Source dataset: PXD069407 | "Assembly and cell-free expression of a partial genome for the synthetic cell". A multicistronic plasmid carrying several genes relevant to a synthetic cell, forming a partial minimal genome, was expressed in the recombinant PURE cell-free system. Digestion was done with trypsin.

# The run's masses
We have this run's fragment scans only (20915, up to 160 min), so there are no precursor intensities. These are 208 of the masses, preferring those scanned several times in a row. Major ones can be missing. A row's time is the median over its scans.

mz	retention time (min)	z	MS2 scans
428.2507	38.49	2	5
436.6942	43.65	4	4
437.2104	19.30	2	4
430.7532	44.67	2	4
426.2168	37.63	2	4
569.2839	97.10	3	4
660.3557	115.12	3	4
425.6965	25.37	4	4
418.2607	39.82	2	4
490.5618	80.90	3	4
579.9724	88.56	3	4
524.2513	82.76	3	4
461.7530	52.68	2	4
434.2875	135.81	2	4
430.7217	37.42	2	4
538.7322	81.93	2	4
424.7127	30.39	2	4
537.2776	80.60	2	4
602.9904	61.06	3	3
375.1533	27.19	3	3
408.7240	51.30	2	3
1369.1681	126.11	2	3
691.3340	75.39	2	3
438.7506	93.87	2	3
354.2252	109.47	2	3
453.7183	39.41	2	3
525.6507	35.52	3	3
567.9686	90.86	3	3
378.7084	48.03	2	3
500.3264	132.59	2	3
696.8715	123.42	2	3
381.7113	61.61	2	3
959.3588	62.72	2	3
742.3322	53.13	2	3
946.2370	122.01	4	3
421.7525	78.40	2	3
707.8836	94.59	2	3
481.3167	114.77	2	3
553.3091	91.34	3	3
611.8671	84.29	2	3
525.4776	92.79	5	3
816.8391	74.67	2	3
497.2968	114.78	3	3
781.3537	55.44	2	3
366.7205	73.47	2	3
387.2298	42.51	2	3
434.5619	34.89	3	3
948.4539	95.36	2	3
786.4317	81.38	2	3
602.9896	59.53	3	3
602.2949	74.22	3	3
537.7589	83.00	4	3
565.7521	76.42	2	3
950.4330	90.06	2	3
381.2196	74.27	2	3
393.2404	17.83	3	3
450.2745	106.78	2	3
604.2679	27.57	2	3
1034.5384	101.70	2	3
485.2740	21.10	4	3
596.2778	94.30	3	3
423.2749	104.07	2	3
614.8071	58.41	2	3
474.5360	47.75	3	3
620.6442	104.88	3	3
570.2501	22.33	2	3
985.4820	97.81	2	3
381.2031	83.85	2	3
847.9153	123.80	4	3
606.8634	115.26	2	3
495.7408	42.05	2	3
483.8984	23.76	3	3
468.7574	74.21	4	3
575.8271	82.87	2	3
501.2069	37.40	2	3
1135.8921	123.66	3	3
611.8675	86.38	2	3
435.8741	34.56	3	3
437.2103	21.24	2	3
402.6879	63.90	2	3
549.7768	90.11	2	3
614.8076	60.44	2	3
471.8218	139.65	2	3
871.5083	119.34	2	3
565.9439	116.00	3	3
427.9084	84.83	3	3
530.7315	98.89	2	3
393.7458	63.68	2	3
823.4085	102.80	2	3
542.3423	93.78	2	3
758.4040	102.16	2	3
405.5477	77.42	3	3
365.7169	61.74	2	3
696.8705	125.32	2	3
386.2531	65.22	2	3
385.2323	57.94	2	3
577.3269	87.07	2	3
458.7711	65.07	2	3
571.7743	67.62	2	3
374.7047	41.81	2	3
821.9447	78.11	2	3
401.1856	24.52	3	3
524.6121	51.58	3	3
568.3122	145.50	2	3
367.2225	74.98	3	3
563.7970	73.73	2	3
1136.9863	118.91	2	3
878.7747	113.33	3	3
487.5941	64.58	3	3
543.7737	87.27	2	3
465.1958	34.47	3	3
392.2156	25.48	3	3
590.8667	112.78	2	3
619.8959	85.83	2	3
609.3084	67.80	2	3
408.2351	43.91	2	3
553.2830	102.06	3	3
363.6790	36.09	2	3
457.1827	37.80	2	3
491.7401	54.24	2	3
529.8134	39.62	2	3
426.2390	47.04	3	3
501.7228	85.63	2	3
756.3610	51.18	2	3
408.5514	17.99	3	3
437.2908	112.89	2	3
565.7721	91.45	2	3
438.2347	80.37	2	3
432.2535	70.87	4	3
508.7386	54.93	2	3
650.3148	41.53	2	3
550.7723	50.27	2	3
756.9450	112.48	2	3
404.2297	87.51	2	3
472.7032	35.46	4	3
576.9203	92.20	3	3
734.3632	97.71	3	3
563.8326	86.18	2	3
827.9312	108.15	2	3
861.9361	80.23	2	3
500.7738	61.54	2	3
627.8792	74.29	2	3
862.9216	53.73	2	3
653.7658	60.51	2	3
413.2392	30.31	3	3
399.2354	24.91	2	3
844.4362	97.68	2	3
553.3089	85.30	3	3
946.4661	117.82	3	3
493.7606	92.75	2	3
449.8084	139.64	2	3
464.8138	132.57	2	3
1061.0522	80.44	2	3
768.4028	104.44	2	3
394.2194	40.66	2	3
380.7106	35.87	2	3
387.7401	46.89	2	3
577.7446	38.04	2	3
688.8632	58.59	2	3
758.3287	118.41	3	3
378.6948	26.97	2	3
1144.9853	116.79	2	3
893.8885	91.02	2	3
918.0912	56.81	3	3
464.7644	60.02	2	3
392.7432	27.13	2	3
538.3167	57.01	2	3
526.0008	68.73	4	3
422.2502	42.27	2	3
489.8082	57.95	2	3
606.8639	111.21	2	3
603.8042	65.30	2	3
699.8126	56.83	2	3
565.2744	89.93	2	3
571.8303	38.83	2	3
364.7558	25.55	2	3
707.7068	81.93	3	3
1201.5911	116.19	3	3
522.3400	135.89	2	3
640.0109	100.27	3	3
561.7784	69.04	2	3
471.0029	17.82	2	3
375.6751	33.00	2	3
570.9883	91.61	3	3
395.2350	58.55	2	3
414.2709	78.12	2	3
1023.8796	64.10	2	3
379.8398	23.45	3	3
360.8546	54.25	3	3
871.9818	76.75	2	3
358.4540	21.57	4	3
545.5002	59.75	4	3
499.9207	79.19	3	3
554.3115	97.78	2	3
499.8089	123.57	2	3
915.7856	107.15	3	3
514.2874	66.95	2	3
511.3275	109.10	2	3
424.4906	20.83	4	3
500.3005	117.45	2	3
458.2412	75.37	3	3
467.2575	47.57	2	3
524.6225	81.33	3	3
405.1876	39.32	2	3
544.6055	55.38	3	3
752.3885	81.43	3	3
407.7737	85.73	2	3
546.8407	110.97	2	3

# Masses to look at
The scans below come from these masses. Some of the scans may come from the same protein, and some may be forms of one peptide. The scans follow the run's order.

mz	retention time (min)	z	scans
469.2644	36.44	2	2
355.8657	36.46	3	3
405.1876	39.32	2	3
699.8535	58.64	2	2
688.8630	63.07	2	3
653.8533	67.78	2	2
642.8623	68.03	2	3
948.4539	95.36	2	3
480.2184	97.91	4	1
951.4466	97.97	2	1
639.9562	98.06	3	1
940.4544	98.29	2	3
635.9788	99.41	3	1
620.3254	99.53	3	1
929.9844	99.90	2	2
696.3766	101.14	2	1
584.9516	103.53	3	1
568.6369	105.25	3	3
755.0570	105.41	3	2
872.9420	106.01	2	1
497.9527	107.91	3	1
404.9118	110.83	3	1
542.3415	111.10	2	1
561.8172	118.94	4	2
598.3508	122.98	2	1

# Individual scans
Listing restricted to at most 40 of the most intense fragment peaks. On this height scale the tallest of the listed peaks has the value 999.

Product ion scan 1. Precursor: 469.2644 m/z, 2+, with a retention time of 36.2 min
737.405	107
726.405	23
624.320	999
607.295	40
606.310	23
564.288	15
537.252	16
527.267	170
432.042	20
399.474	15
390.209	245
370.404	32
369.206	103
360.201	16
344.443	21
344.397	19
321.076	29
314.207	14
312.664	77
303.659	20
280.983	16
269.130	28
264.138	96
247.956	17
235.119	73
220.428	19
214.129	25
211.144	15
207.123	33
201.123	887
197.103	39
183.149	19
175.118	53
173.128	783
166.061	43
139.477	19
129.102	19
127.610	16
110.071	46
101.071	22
Peak annotations: y(1) +R = 175.118, y(4) +GTG = 390.209, y(5) +H = 527.267, y(5)²⁺ = 264.138, y(6) +P = 624.320, y(6)²⁺ = 312.664, y(7) +L = 737.405, y(7)²⁺ = 369.206, b(2) +TV = 201.123, b(3) +L = 314.207, y(2)-H2O = 214.129, y(6)-H2O = 606.310, y(6)-NH3 = 607.295, y(6)-H2O²⁺ = 303.659, y(7)-H2O²⁺ = 360.201, a(2) = 173.128, int(LP-CO) = 183.149, int(PH-CO) = 207.123, int(LP) = 211.144, int(PH) = 235.119, imm(H) = 110.071
Proposed sequence: TVLPHGTGR
ID confidence: secure
Runners-up: none in contention

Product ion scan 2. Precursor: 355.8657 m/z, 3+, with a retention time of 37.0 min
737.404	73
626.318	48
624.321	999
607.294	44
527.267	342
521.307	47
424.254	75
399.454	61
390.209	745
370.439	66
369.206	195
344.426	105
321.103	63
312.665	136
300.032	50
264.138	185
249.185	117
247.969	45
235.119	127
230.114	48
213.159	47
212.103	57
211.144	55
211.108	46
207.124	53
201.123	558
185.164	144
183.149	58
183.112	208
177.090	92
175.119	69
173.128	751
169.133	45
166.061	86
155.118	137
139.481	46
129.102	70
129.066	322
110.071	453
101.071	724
Compared with scan 1, the neutral mass is about 128.06 Da heavier. Shared peaks include scan 1's y(1), y(4), y(5), y(5)²⁺, y(6), y(6)²⁺, y(7) and y(7)²⁺.
Peak annotations: y(1) +R = 175.119, y(4) +GTG = 390.209, y(5) +H = 527.267, y(5)²⁺ = 264.138, y(6) +P = 624.321, y(6)²⁺ = 312.665, y(7) +L = 737.404, y(7)²⁺ = 369.206, b(2) +GA = 129.066, b(3) +T = 230.114, y(6)-NH3 = 607.294, b(3)-H2O = 212.103, b(5)-H2O = 424.254, b(6)-H2O = 521.307, a(2) = 101.071, int(TV-CO) = 173.128, int(TV-H2O) = 183.112, int(LP-CO) = 183.149, int(VL-CO) = 185.164, int(TV) = 201.123, int(PH-CO) = 207.124, int(LP) = 211.144, int(VL) = 213.159, int(PH) = 235.119, imm(H) = 110.071
Proposed sequence: GATVLPHGTGR
ID confidence: secure
Runners-up: none in contention

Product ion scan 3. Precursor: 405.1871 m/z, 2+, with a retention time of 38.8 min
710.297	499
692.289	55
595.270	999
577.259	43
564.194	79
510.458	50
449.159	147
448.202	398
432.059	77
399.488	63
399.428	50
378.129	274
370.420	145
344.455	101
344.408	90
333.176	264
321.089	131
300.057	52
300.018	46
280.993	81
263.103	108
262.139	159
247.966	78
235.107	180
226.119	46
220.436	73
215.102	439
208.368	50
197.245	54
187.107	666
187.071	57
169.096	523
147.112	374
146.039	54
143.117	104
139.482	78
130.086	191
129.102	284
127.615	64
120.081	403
Peak annotations: y(1) +K = 147.112, y(2) +D = 262.139, y(3) +A = 333.176, y(4) +D = 448.202, y(5) +F = 595.270, y(6) +D = 710.297, b(2) +VD = 215.102, y(1)-H2O = 129.102, y(1)-NH3 = 130.086, y(5)-H2O = 577.259, y(6)-H2O = 692.289, a(2) = 187.107, int(DA) = 187.071, int(DF-CO) = 235.107, int(DF) = 263.103, int(DFD) = 378.129, imm(F) = 120.081
Proposed sequence: VDFDADK
ID confidence: secure
Runners-up: none in contention

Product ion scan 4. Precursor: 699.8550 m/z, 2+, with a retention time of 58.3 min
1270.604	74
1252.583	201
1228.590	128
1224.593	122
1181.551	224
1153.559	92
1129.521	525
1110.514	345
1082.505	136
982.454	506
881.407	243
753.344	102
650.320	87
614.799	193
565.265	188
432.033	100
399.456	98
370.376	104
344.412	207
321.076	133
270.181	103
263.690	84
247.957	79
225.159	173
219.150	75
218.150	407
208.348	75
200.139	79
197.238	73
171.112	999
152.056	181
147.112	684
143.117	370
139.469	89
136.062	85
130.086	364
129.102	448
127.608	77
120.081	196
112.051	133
Peak annotations: y(1) +K = 147.112, y(2) +A = 218.150, y(8) = 753.344, y(9) +Q = 881.407, y(10) +T = 982.454, y(11) +F = 1129.521, y(11)²⁺ = 565.265, y(12) +V = 1228.590, y(12)²⁺ = 614.799, y(13)²⁺ +A = 650.320, b(2) +VA = 171.112, b(3) +V = 270.181, b(11) = 1110.514, b(12) +A = 1181.551, b(13) +A = 1252.583, y(1)-H2O = 129.102, y(1)-NH3 = 130.086, y(2)-H2O = 200.139, a(2) = 143.117, a(12) = 1153.559, a(13) = 1224.593, imm(F) = 120.081
Proposed sequence: VAVFTQGANAEAAK and a sodium ion in place of a proton (+21.982 Da), position not fixed by the fragments
ID confidence: probable
Runners-up: none in contention

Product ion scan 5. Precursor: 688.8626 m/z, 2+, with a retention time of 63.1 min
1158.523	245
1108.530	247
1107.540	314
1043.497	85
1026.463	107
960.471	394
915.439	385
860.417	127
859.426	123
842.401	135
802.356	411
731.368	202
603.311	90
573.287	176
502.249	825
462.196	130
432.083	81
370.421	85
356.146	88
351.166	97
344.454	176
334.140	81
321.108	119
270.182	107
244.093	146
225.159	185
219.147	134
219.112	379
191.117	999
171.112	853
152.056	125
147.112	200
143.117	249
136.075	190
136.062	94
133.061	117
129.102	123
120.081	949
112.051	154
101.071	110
Against scan 4, this peptide measures about 21.98 Da lighter. The peaks in common include scan 4's b(2), b(3) and y(1). Shifted by that mass: scan 4's y(8) to 731.368, y(9) to 859.426, y(10) to 960.471, y(11) to 1107.540.
Peak annotations: y(1) +K = 147.112, y(6) = 603.311, y(8) +GA = 731.368, y(9) +Q = 859.426, y(10) +T = 960.471, y(11) +F = 1107.540, b(2) +VA = 171.112, b(3) +V = 270.182, y(1)-H2O = 129.102, y(9)-NH3 = 842.401, a(2) = 143.117, imm(Q) = 101.071, imm(F) = 120.081
Proposed sequence: VAVFTQGANAEAAK
ID confidence: secure
Runners-up: none in contention

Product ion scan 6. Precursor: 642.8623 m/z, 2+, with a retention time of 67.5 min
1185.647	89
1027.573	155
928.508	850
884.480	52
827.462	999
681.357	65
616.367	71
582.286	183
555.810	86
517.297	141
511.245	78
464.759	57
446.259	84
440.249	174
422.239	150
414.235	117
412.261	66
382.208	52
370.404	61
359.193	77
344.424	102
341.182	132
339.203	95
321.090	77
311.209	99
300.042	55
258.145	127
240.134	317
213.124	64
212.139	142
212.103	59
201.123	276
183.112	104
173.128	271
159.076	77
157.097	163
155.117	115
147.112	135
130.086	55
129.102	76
Peak annotations: y(1) +K = 147.112, y(4) +EAV = 446.259, y(5) +A = 517.297, y(6) +V = 616.367, y(8) +PN = 827.462, y(8)²⁺ = 414.235, y(9) +T = 928.508, y(9)²⁺ = 464.759, y(10) +V = 1027.573, y(12) +GT = 1185.647, b(2) +VG = 157.097, b(3) +T = 258.145, y(1)-NH3 = 130.086, y(11)-H2O²⁺ = 555.810, b(3)-H2O = 240.134, b(4)-H2O = 339.203, b(5)-H2O = 440.249, a(2) = 129.102, int(GT) = 159.076, int(TV-CO) = 173.128, int(TV-H2O) = 183.112, int(TV) = 201.123, int(PN) = 212.103, int(GTVT) = 359.193, int(PNVA) = 382.208, int(PNVAEA) = 582.286
Proposed sequence: VGTVTPNVAEAVK
ID confidence: secure
Runners-up: none in contention

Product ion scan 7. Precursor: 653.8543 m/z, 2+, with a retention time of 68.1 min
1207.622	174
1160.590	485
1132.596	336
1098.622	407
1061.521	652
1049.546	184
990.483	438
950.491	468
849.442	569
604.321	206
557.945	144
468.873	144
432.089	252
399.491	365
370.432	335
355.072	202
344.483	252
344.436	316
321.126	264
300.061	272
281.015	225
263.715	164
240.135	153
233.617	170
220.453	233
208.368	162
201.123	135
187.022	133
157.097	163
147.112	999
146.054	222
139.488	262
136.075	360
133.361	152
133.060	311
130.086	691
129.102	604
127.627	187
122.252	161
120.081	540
Relative to scan 6, the neutral mass is about 21.98 Da heavier. Recurring here: that scan's b(2) and y(1). Shifted by that mass: that scan's y(8) to 849.442, y(9) to 950.491, y(10) to 1049.546, y(12) to 1207.622.
Peak annotations: y(1) +K = 147.112, y(8) = 849.442, y(9) +T = 950.491, y(10) +V = 1049.546, y(12) +GT = 1207.622, y(12)²⁺ = 604.321, b(2) +VG = 157.097, b(10) = 990.483, b(11) +A = 1061.521, b(12) +V = 1160.590, y(1)-NH3 = 130.086, y(11)-H2O = 1132.596, b(3)-H2O = 240.135, a(2) = 129.102, int(TV) = 201.123
Proposed sequence: VGTVTPNVAEAVK with a sodium ion in place of a proton (+21.982 Da) (unlocalised)
ID confidence: probable
Runners-up: none in contention

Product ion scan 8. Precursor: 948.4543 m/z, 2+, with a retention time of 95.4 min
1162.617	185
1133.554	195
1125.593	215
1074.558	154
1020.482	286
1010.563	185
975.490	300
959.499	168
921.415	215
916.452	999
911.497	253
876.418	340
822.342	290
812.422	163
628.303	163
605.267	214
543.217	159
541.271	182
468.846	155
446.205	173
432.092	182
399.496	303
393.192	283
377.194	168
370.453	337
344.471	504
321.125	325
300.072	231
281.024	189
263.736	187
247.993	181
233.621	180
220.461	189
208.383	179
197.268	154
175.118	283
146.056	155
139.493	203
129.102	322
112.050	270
Peak annotations: y(1) +R = 175.118, y(3) +AM[Oxidation] = 393.192, y(5) +PD = 605.267, y(8) +IAS = 876.418, y(9) +V = 975.490, y(10) +V = 1074.558, b(4) = 446.205, b(7) +NFD = 822.342, b(8) +V = 921.415, b(9) +V = 1020.482, b(10) +I = 1133.554, y(5)-CH4SO = 541.271, y(6)-CH4SO = 628.303, y(8)-CH4SO = 812.422, y(9)-CH4SO = 911.497, y(10)-CH4SO = 1010.563, y(11)-CH4SO = 1125.593, b(5)-NH3 = 543.217, p-CH4SO²⁺ = 916.452
Proposed sequence: KGEMNFDVVIASPDAM[Oxidation]R
ID confidence: secure
Runners-up: none in contention

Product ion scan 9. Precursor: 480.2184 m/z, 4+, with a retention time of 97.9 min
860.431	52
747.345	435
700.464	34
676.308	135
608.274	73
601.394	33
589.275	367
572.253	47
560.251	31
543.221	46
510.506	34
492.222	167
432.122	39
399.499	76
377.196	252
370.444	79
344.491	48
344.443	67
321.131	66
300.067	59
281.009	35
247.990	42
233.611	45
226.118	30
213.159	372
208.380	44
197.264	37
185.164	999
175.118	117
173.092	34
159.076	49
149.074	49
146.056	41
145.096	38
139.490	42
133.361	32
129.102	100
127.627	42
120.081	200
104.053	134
Peak annotations: y(1) +R = 175.118, y(3) +AM = 377.196, y(4) +D = 492.222, y(5) +P = 589.275, y(6) +S = 676.308, y(7) +A = 747.345, y(8) +I = 860.431, b(5) = 560.251, y(5)-NH3 = 572.253, b(5)-NH3 = 543.221, int(AS) = 159.076, int(VI-CO) = 185.164, int(VI) = 213.159, imm(M) = 104.053, imm(F) = 120.081
Proposed sequence: KGEMNFDVVIASPDAMR + a calcium ion in place of two protons (+37.947 Da) (site open)
ID confidence: probable
Runners-up: none in contention

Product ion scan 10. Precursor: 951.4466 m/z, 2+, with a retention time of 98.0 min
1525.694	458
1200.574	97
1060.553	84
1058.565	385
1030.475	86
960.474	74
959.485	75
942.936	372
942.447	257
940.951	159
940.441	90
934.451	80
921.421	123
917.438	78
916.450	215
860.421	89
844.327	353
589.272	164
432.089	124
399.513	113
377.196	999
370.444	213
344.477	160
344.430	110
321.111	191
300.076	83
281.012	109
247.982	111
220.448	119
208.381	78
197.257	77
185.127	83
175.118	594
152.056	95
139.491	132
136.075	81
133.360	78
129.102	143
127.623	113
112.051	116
Peak annotations: y(1) +R = 175.118, y(3) +AM = 377.196, y(5) +PD = 589.272, y(8) +IAS = 860.421, y(9) +V = 959.485, y(10) +V = 1058.565, b(7) = 844.327, b(14) = 1525.694, p-H2O²⁺ = 942.447, p-NH3²⁺ = 942.936, int(IA) = 185.127
Proposed sequence: KGEMNFDVVIASPDAMR + a sodium ion in place of a proton (+21.982 Da) (site open)
ID confidence: uncertain
Runners-up: none in contention

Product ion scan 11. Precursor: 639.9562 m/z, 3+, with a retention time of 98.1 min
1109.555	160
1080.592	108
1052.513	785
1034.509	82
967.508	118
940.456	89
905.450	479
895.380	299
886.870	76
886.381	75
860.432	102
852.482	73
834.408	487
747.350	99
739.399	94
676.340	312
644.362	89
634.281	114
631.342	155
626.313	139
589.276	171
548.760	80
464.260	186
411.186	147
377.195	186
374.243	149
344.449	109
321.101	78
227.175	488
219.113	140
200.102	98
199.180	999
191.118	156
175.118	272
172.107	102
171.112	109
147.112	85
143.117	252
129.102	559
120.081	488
Peak annotations: y(1) +R = 175.118, y(3) +AM = 377.195, y(5) +PD = 589.276, y(7) +AS = 747.350, y(8) +I = 860.432, y(16)²⁺ = 895.380, y(16)-H2O²⁺ = 886.381, y(16)-NH3²⁺ = 886.870, p-NH3³⁺ = 634.281, imm(F) = 120.081
Proposed sequence: KGEMNFDVVIASPDAMR and a calcium ion in place of two protons (+37.947 Da), position not fixed by the fragments
ID confidence: uncertain
Runners-up: none in contention

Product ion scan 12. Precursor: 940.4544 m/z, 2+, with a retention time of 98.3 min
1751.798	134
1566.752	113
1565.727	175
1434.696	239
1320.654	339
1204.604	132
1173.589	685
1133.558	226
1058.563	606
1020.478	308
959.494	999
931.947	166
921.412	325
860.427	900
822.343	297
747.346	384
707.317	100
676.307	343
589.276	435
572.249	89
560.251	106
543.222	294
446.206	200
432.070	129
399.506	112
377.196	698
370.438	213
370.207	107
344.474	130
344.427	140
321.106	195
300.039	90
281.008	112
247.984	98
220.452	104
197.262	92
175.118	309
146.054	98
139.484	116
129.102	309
Relative to scan 8, this peptide measures about 16.00 Da lighter. The peaks in common include scan 8's b(4), b(7), b(8), b(9), b(10) and y(1). Moved by the same mass: scan 8's y(3) to 377.196, y(5) to 589.276, y(8) to 860.427, y(9) to 959.494, y(10) to 1058.563.
Peak annotations: y(1) +R = 175.118, y(3) +AM = 377.196, y(5) +PD = 589.276, y(6) +S = 676.307, y(7) +A = 747.346, y(8) +I = 860.427, y(9) +V = 959.494, y(10) +V = 1058.563, y(11) +D = 1173.589, y(12) +F = 1320.654, y(13) +N = 1434.696, y(14) +M = 1565.727, y(16) +GE = 1751.798, b(4) = 446.206, b(5) +N = 560.251, b(6) +F = 707.317, b(7) +D = 822.343, b(8) +V = 921.412, b(9) +V = 1020.478, b(10) +I = 1133.558, b(11) +A = 1204.604, y(5)-NH3 = 572.249, b(5)-NH3 = 543.222, p-NH3²⁺ = 931.947
Proposed sequence: KGEMNFDVVIASPDAMR
ID confidence: secure
Runners-up: none in contention

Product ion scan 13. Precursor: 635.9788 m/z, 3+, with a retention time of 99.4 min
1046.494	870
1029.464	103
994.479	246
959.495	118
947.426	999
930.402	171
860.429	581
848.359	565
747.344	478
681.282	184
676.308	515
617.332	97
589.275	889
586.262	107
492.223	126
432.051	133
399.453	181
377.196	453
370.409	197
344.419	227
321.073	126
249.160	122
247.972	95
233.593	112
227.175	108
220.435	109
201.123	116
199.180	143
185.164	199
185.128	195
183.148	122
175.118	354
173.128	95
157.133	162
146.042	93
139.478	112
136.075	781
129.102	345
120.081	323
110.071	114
Peak annotations: y(1) +R = 175.118, y(3) +AM = 377.196, y(4) +D = 492.223, y(5) +P = 589.275, y(6) +S = 676.308, y(7) +A = 747.344, y(8) +I = 860.429, y(9) +V = 959.495, b(5) = 586.262, b(7) +FD = 848.359, b(8) +V = 947.426, b(9) +V = 1046.494, b(8)-NH3 = 930.402, b(9)-NH3 = 1029.464, int(IA-CO) = 157.133, int(IA) = 185.128, imm(F) = 120.081
Proposed sequence: [Delta:H(2)C(2)]-KGEMNFDVVIASPDAMR
ID confidence: uncertain
Runners-up: none in contention

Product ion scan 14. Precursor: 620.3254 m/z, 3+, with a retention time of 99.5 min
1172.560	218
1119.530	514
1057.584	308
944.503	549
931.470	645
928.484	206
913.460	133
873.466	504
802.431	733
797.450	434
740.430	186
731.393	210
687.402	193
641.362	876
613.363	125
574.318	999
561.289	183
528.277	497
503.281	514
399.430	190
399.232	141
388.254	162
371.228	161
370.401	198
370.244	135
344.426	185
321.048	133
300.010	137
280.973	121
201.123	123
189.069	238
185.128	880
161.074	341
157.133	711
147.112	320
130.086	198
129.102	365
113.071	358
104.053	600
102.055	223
Peak annotations: y(1) +K = 147.112, y(3) +QI = 388.254, y(4) +D = 503.281, y(5) +A = 574.318, y(6) +L = 687.402, y(7) +D = 802.431, y(8) +E = 931.470, y(10) +GM = 1119.530, b(5) = 399.232, b(6) +E = 528.277, b(7) +L = 641.362, b(8) +V = 740.430, b(9) +G = 797.450, b(10) +M = 928.484, b(12) +ED = 1172.560, y(1)-H2O = 129.102, y(1)-NH3 = 130.086, y(3)-H2O = 370.244, y(3)-NH3 = 371.228, y(8)-H2O = 913.460, a(7) = 613.363, int(LA-CO) = 157.133, int(GM-CO) = 161.074, int(LA) = 185.128, int(GM) = 189.069, imm(E) = 102.055, imm(M) = 104.053
Proposed sequence: KAAGAELVGMEDLADQIK
ID confidence: secure
Runners-up: none in contention

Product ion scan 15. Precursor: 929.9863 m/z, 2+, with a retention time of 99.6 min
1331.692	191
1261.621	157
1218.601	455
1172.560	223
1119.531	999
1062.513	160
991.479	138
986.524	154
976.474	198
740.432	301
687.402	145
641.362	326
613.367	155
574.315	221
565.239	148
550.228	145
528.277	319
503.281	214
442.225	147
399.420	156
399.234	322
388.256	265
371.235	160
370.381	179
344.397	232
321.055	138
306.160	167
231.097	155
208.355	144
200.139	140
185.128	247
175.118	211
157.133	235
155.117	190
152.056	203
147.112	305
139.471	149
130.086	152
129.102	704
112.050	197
The same neutral mass as scan 14, at another charge and at about the same time. The peaks in common include that scan's b(8), b(12), y(1), y(3), y(4), y(5), y(6) and y(10).
Peak annotations: y(1) +K = 147.112, y(3) +QI = 388.256, y(4) +D = 503.281, y(5) +A = 574.315, y(6) +L = 687.402, y(9) +MED = 1062.513, y(10) +G = 1119.531, y(11) +V = 1218.601, y(12) +L = 1331.692, b(2) +KA = 200.139, b(5) +AGA = 399.234, b(6) +E = 528.277, b(7) +L = 641.362, b(8) +V = 740.432, b(12) = 1172.560, y(1)-H2O = 129.102, y(1)-NH3 = 130.086, a(7) = 613.367, int(LA-CO) = 157.133, int(LA) = 185.128
Proposed sequence: KAAGAELVGMEDLADQIK
ID confidence: secure
Runners-up: none in contention

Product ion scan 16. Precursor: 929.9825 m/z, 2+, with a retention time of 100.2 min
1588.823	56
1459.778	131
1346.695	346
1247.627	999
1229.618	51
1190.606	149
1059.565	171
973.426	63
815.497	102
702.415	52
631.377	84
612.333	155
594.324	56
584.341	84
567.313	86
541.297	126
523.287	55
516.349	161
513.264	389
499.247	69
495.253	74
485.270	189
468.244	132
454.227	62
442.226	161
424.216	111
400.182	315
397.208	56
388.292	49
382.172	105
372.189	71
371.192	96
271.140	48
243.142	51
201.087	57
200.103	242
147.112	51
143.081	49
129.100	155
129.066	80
Peak annotations: y(1) +K = 147.112, y(3) +IK = 388.292, y(4) +Q = 516.349, y(5) +D = 631.377, y(6) +A = 702.415, y(7) +L = 815.497, y(9) +ED = 1059.565, y(10) +M = 1190.606, y(11) +G = 1247.627, y(12) +V = 1346.695, y(13) +L = 1459.778, y(14) +E = 1588.823, b(2) +AA = 143.081, b(3) +G = 200.103, b(4) +A = 271.140, b(5) +E = 400.182, b(6) +L = 513.264, b(7) +V = 612.333, y(11)-H2O = 1229.618, b(5)-H2O = 382.172, b(6)-H2O = 495.253, b(7)-H2O = 594.324, a(5) = 372.189, a(6) = 485.270, a(7) = 584.341, int(AG) = 129.066, int(AE) = 201.087, int(GAEL) = 371.192
Proposed sequence: AAGAELVGMEDLADQIKK
ID confidence: secure
Runners-up: none in contention

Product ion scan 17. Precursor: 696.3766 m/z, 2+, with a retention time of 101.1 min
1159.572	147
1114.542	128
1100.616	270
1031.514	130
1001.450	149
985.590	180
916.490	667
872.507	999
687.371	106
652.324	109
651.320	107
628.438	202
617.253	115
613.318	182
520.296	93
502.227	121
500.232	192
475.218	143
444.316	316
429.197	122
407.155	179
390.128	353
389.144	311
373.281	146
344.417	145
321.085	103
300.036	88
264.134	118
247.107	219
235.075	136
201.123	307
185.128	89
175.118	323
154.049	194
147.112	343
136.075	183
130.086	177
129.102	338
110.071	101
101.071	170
Peak annotations: y(1) +K = 147.112, y(3) +LL = 373.281, y(4) +A = 444.316, y(6) +AI = 628.438, y(8) +N[Deamidated]E = 872.507, y(9) +I = 985.590, y(10) +D = 1100.616, b(3) +QYD = 407.155, y(1)-H2O = 129.102, y(1)-NH3 = 130.086, b(3)-H2O = 389.144, b(3)-NH3 = 390.128, b(4)-H2O = 502.227, b(5)-H2O = 617.253, b(9)-H2O = 1001.450, b(10)-H2O = 1114.542, a(1) = 101.071, a(2) = 264.134, p-H2O²⁺ = 687.371, int(AI) = 185.128, int(IN[Deamidated]EA) = 429.197, imm(Y) = 136.075
Proposed sequence: QYDIN[Deamidated]EAIALLK
ID confidence: probable
Runners-up: none in contention

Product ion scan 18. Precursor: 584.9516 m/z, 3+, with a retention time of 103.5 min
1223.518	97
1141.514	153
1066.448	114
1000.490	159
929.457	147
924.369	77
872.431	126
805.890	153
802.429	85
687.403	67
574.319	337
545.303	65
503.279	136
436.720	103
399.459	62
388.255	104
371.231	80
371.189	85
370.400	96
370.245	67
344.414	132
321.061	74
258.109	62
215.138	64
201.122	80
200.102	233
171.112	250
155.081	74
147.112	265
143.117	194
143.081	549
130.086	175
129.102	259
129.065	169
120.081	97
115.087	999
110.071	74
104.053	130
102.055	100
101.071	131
Compared with scan 16, this peptide measures about 106.12 Da lighter. Shared peaks include that scan's b(2), b(3) and y(1). Moved by the same mass: that scan's y(11) to 1141.514 (y(10) here).
Peak annotations: y(1) +K = 147.112, y(3) +QI = 388.255, y(4) +D = 503.279, y(5) +A = 574.319, y(6) +L = 687.403, y(10) = 1141.514, y(15)²⁺ = 805.890, b(2) +AA = 143.081, b(3) +G = 200.102, b(11) = 1066.448, y(1)-H2O = 129.102, y(1)-NH3 = 130.086, y(3)-H2O = 370.245, y(3)-NH3 = 371.231, a(2) = 115.087, int(AG) = 129.065, int(GAE) = 258.109, int(GAEL) = 371.189, imm(Q) = 101.071, imm(E) = 102.055, imm(M) = 104.053
Proposed sequence: AAGAELVGMEDLADQIK and a sodium ion in place of a proton (+21.982 Da), position not fixed by the fragments
ID confidence: probable
Runners-up: none in contention

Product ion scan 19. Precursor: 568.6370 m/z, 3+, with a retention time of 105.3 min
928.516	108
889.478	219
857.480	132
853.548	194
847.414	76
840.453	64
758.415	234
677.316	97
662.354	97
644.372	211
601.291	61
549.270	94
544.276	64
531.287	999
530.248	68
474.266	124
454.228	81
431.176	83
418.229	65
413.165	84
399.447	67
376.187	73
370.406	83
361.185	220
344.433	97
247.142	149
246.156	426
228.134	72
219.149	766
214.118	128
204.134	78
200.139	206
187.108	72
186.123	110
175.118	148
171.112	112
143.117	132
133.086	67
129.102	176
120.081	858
Peak annotations: y(1) +R = 175.118, y(2) +A = 246.156, y(3) +D = 361.185, y(4) +I = 474.266, y(5) +G = 531.287, y(6) +L = 644.372, y(7) +N = 758.415, y(8) +V = 857.480, y(9) +A = 928.516, b(2) +FV = 247.142, b(3) +E = 376.187, b(6) +SVD = 677.316, b(8) +VA = 847.414, y(8)-NH3 = 840.453, b(5)-H2O = 544.276, a(2) = 219.149, int(VA-CO) = 143.117, int(VA) = 171.112, int(VN-CO) = 186.123, int(SV) = 187.108, int(NL-CO) = 200.139, int(VN) = 214.118, int(NL) = 228.134, int(ESVD) = 431.176, imm(F) = 120.081
Proposed sequence: FVESVDVAVNLGIDAR
ID confidence: secure
Runners-up: none in contention

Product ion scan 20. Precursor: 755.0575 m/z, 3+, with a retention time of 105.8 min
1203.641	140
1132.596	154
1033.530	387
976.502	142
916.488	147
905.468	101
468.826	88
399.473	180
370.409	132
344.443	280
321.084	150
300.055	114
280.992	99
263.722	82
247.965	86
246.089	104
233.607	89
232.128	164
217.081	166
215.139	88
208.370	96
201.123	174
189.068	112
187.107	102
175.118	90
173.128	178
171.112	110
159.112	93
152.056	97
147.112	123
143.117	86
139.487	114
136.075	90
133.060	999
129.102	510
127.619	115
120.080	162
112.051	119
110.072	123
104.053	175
Peak annotations: y(1) +N = 133.060, y(2) +V = 232.128, b(9) = 905.468, b(10) +A = 976.502, b(11) +G = 1033.530, b(12) +V = 1132.596, b(13) +A = 1203.641, imm(M) = 104.053
Proposed sequence: KVSISTTMGAGVAVDQAGLSASVN
ID confidence: probable
Runners-up: none in contention

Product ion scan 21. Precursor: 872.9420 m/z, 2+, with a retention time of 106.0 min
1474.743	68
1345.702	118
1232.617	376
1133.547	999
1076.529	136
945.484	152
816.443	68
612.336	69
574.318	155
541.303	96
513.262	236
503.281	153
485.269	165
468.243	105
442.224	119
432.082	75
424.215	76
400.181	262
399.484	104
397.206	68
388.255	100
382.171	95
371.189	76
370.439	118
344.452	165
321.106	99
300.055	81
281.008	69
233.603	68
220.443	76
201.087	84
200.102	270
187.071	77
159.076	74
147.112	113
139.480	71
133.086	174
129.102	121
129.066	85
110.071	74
Peak annotations: no ion series assigned
Proposed sequence: not identified

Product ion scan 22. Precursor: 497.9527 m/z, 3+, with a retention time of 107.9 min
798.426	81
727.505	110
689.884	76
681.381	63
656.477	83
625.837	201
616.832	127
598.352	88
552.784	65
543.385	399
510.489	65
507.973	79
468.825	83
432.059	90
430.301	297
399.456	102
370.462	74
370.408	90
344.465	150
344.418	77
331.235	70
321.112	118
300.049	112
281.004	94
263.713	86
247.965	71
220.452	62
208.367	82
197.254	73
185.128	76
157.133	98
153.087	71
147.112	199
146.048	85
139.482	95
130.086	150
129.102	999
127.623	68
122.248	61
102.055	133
Peak annotations: y(1) +K = 147.112, y(3) +AL = 331.235, y(4) +V = 430.301, y(5) +L = 543.385, y(6) +L = 656.477, y(7) +A = 727.505, y(11)²⁺ = 625.837, y(12)²⁺ +K = 689.884, b(5) = 598.352, b(11)²⁺ = 616.832, y(1)-H2O = 129.102, y(1)-NH3 = 130.086, imm(E) = 102.055
Proposed sequence: LKENLEALLVALK with a calcium ion in place of two protons (+37.947 Da); the site is not settled
ID confidence: probable
Runners-up: none in contention

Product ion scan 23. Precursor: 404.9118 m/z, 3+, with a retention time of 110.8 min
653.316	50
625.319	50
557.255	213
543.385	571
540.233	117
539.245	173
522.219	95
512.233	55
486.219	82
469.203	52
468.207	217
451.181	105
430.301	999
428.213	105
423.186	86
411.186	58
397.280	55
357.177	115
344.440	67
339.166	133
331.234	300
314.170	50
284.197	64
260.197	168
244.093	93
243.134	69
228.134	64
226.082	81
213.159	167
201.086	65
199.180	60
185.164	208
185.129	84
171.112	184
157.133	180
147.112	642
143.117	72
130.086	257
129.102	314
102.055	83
Compared with scan 22, the neutral mass is about 279.12 Da lighter. The peaks in common include that scan's y(1), y(3), y(4) and y(5).
Peak annotations: y(1) +K = 147.112, y(2) +L = 260.197, y(3) +A = 331.234, y(4) +V = 430.301, y(5) +L = 543.385, b(2) +EN = 244.093, b(3) +L = 357.177, b(4) +E = 486.219, b(5) +A = 557.255, y(1)-H2O = 129.102, y(1)-NH3 = 130.086, b(2)-H2O = 226.082, b(3)-H2O = 339.166, b(4)-H2O = 468.207, b(5)-H2O = 539.245, b(5)-NH3 = 540.233, b(6)-NH3 = 653.316, a(1) = 102.055, int(VA-CO) = 143.117, int(AL-CO) = 157.133, int(VA) = 171.112, int(AL) = 185.129, int(LV-CO) = 185.164, int(EA) = 201.086, int(LV) = 213.159, int(NL) = 228.134, int(LE) = 243.134, int(LVA) = 284.197, int(LEA) = 314.170, int(ALLV) = 397.280, int(NLEA) = 428.213
Proposed sequence: ENLEALLVALK
ID confidence: secure
Runners-up: none in contention

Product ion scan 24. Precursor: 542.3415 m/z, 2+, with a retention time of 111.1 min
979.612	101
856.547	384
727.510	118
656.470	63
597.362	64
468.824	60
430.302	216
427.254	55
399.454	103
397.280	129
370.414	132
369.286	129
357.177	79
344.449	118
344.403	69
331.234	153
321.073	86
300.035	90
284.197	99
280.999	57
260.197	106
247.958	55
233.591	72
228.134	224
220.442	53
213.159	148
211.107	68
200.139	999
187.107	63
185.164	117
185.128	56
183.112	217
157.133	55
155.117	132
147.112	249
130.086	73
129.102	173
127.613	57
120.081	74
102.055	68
Relative to scan 23, the neutral mass is about 129.05 Da lighter. Recurring here: scan 23's y(1), y(2), y(3) and y(4). Shifted by that mass: that scan's b(3) to 228.134 (b(2) here), b(4) to 357.177 (b(3) here).
Peak annotations: y(1) +K = 147.112, y(2) +L = 260.197, y(3) +A = 331.234, y(4) +V = 430.302, y(6) +LL = 656.470, y(7) +A = 727.510, y(8) +E = 856.547, b(2) +NL = 228.134, b(3) +E = 357.177, y(1)-H2O = 129.102, y(1)-NH3 = 130.086, b(2)-NH3 = 211.107, a(2) = 200.139, int(AL-CO) = 157.133, int(AL) = 185.128, int(LV-CO) = 185.164, int(LV) = 213.159, int(LVA) = 284.197, int(ALLV) = 397.280, int(LEAL) = 427.254, imm(E) = 102.055
Proposed sequence: NLEALLVALK
ID confidence: secure
Runners-up: none in contention

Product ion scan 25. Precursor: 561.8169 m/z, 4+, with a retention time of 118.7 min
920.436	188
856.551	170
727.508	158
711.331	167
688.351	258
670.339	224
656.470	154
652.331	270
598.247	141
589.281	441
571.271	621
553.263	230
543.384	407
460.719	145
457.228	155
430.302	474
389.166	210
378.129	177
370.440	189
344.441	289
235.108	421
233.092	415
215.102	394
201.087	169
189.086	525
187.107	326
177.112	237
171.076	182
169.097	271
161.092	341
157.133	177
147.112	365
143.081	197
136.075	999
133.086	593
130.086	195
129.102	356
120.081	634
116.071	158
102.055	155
Compared with scan 23, this peptide measures about 1031.52 Da heavier. The peaks in common include scan 23's y(1), y(4) and y(5).
Peak annotations: y(1) +K = 147.112, y(4) +VAL = 430.302, y(5) +L = 543.384, y(6) +L = 656.470, y(7) +A = 727.508, y(8) +E = 856.551, b(2) +VD = 215.102, y(1)-H2O = 129.102, y(1)-NH3 = 130.086, a(2) = 187.107, int(DFD) = 378.129, imm(E) = 102.055, imm(F) = 120.081
Proposed sequence: VDFDADKLKENLEALLVALK
ID confidence: probable
Runners-up: none in contention

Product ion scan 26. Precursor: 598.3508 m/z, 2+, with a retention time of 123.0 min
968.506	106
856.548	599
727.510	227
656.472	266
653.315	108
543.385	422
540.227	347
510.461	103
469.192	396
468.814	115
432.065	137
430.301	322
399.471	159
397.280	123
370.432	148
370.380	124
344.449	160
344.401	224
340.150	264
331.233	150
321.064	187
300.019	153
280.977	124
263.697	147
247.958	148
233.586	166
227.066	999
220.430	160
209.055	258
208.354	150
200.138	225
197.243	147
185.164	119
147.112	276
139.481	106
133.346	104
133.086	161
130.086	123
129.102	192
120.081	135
Compared with scan 23, this peptide measures about 17.03 Da lighter. The peaks in common include that scan's y(1), y(3), y(4) and y(5). Moved by the same mass: scan 23's b(2) to 227.066, b(3) to 340.150, b(4) to 469.192, b(5) to 540.227.
Peak annotations: y(1) +K = 147.112, y(3) +AL = 331.233, y(4) +V = 430.301, y(5) +L = 543.385, y(6) +L = 656.472, y(7) +A = 727.510, y(8) +E = 856.548, b(2) +EN[Ammonia-loss] = 227.066, b(3) +L = 340.150, b(4) +E = 469.192, b(5) +A = 540.227, b(6) +L = 653.315, y(1)-H2O = 129.102, y(1)-NH3 = 130.086, b(2)-H2O = 209.055, int(ALLV) = 397.280
Proposed sequence: EN[Ammonia-loss]LEALLVALK
ID confidence: favoured
Runners-up: none in contention

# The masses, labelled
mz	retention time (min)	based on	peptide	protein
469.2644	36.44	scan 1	TVLPHGTGR	rplA
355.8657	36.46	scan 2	GATVLPHGTGR	rplA
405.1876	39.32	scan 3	VDFDADK	rplA
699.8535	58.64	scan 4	VAVFTQGANAEAAK with a sodium ion in place of a proton (+21.982 Da) (unlocalised)	rplA
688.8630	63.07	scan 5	VAVFTQGANAEAAK	rplA
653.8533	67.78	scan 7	VGTVTPNVAEAVK with a sodium ion in place of a proton (+21.982 Da); the site is not settled	rplA
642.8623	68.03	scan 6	VGTVTPNVAEAVK	rplA
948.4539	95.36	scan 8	KGEMNFDVVIASPDAM[Oxidation]R	rplA
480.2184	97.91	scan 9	KGEMNFDVVIASPDAMR plus a calcium ion in place of two protons (+37.947 Da), site not determined	rplA
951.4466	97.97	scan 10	KGEMNFDVVIASPDAMR, carrying a sodium ion in place of a proton (+21.982 Da) at an undetermined site (only a guess)	rplA, if the peptide is right
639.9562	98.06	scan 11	KGEMNFDVVIASPDAMR + a calcium ion in place of two protons (+37.947 Da) (site open) (only a guess)	rplA, if the peptide is right
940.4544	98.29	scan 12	KGEMNFDVVIASPDAMR	rplA
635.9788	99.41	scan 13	[Delta:H(2)C(2)]-KGEMNFDVVIASPDAMR (only a guess)	rplA, if the peptide is right
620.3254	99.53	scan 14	KAAGAELVGMEDLADQIK	rplA
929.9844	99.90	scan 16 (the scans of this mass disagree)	AAGAELVGMEDLADQIKK	rplA
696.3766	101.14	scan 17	QYDIN[Deamidated]EAIALLK	rplA
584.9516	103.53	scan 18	AAGAELVGMEDLADQIK + a sodium ion in place of a proton (+21.982 Da) (site open)	rplA
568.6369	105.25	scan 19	FVESVDVAVNLGIDAR	rplA
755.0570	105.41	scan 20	KVSISTTMGAGVAVDQAGLSASVN	rplA
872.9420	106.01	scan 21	unlabelled	-
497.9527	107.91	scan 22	LKENLEALLVALK with a calcium ion in place of two protons (+37.947 Da) (unlocalised)	rplA
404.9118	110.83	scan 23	ENLEALLVALK	rplA
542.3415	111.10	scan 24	NLEALLVALK	rplA
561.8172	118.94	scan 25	VDFDADKLKENLEALLVALK	rplA
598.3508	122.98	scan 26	EN[Ammonia-loss]LEALLVALK (uncertain)	rplA, if the peptide is right

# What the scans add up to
- Scans 1, 2, 3, 4, 5, 6, 7, 8, 9, 12, 14, 15, 16, 17, 18, 19, 20, 22, 23, 24 and 25: 16 peptides of Large ribosomal subunit protein uL1 (rplA, P0A7L2, Escherichia coli). These scans cover residues 20-31, 38-53, 61-71, 75-122, 142-154, 178-197 and 211-234 of its 234 residues. Scans 10, 11, 13 and 26 may belong here too.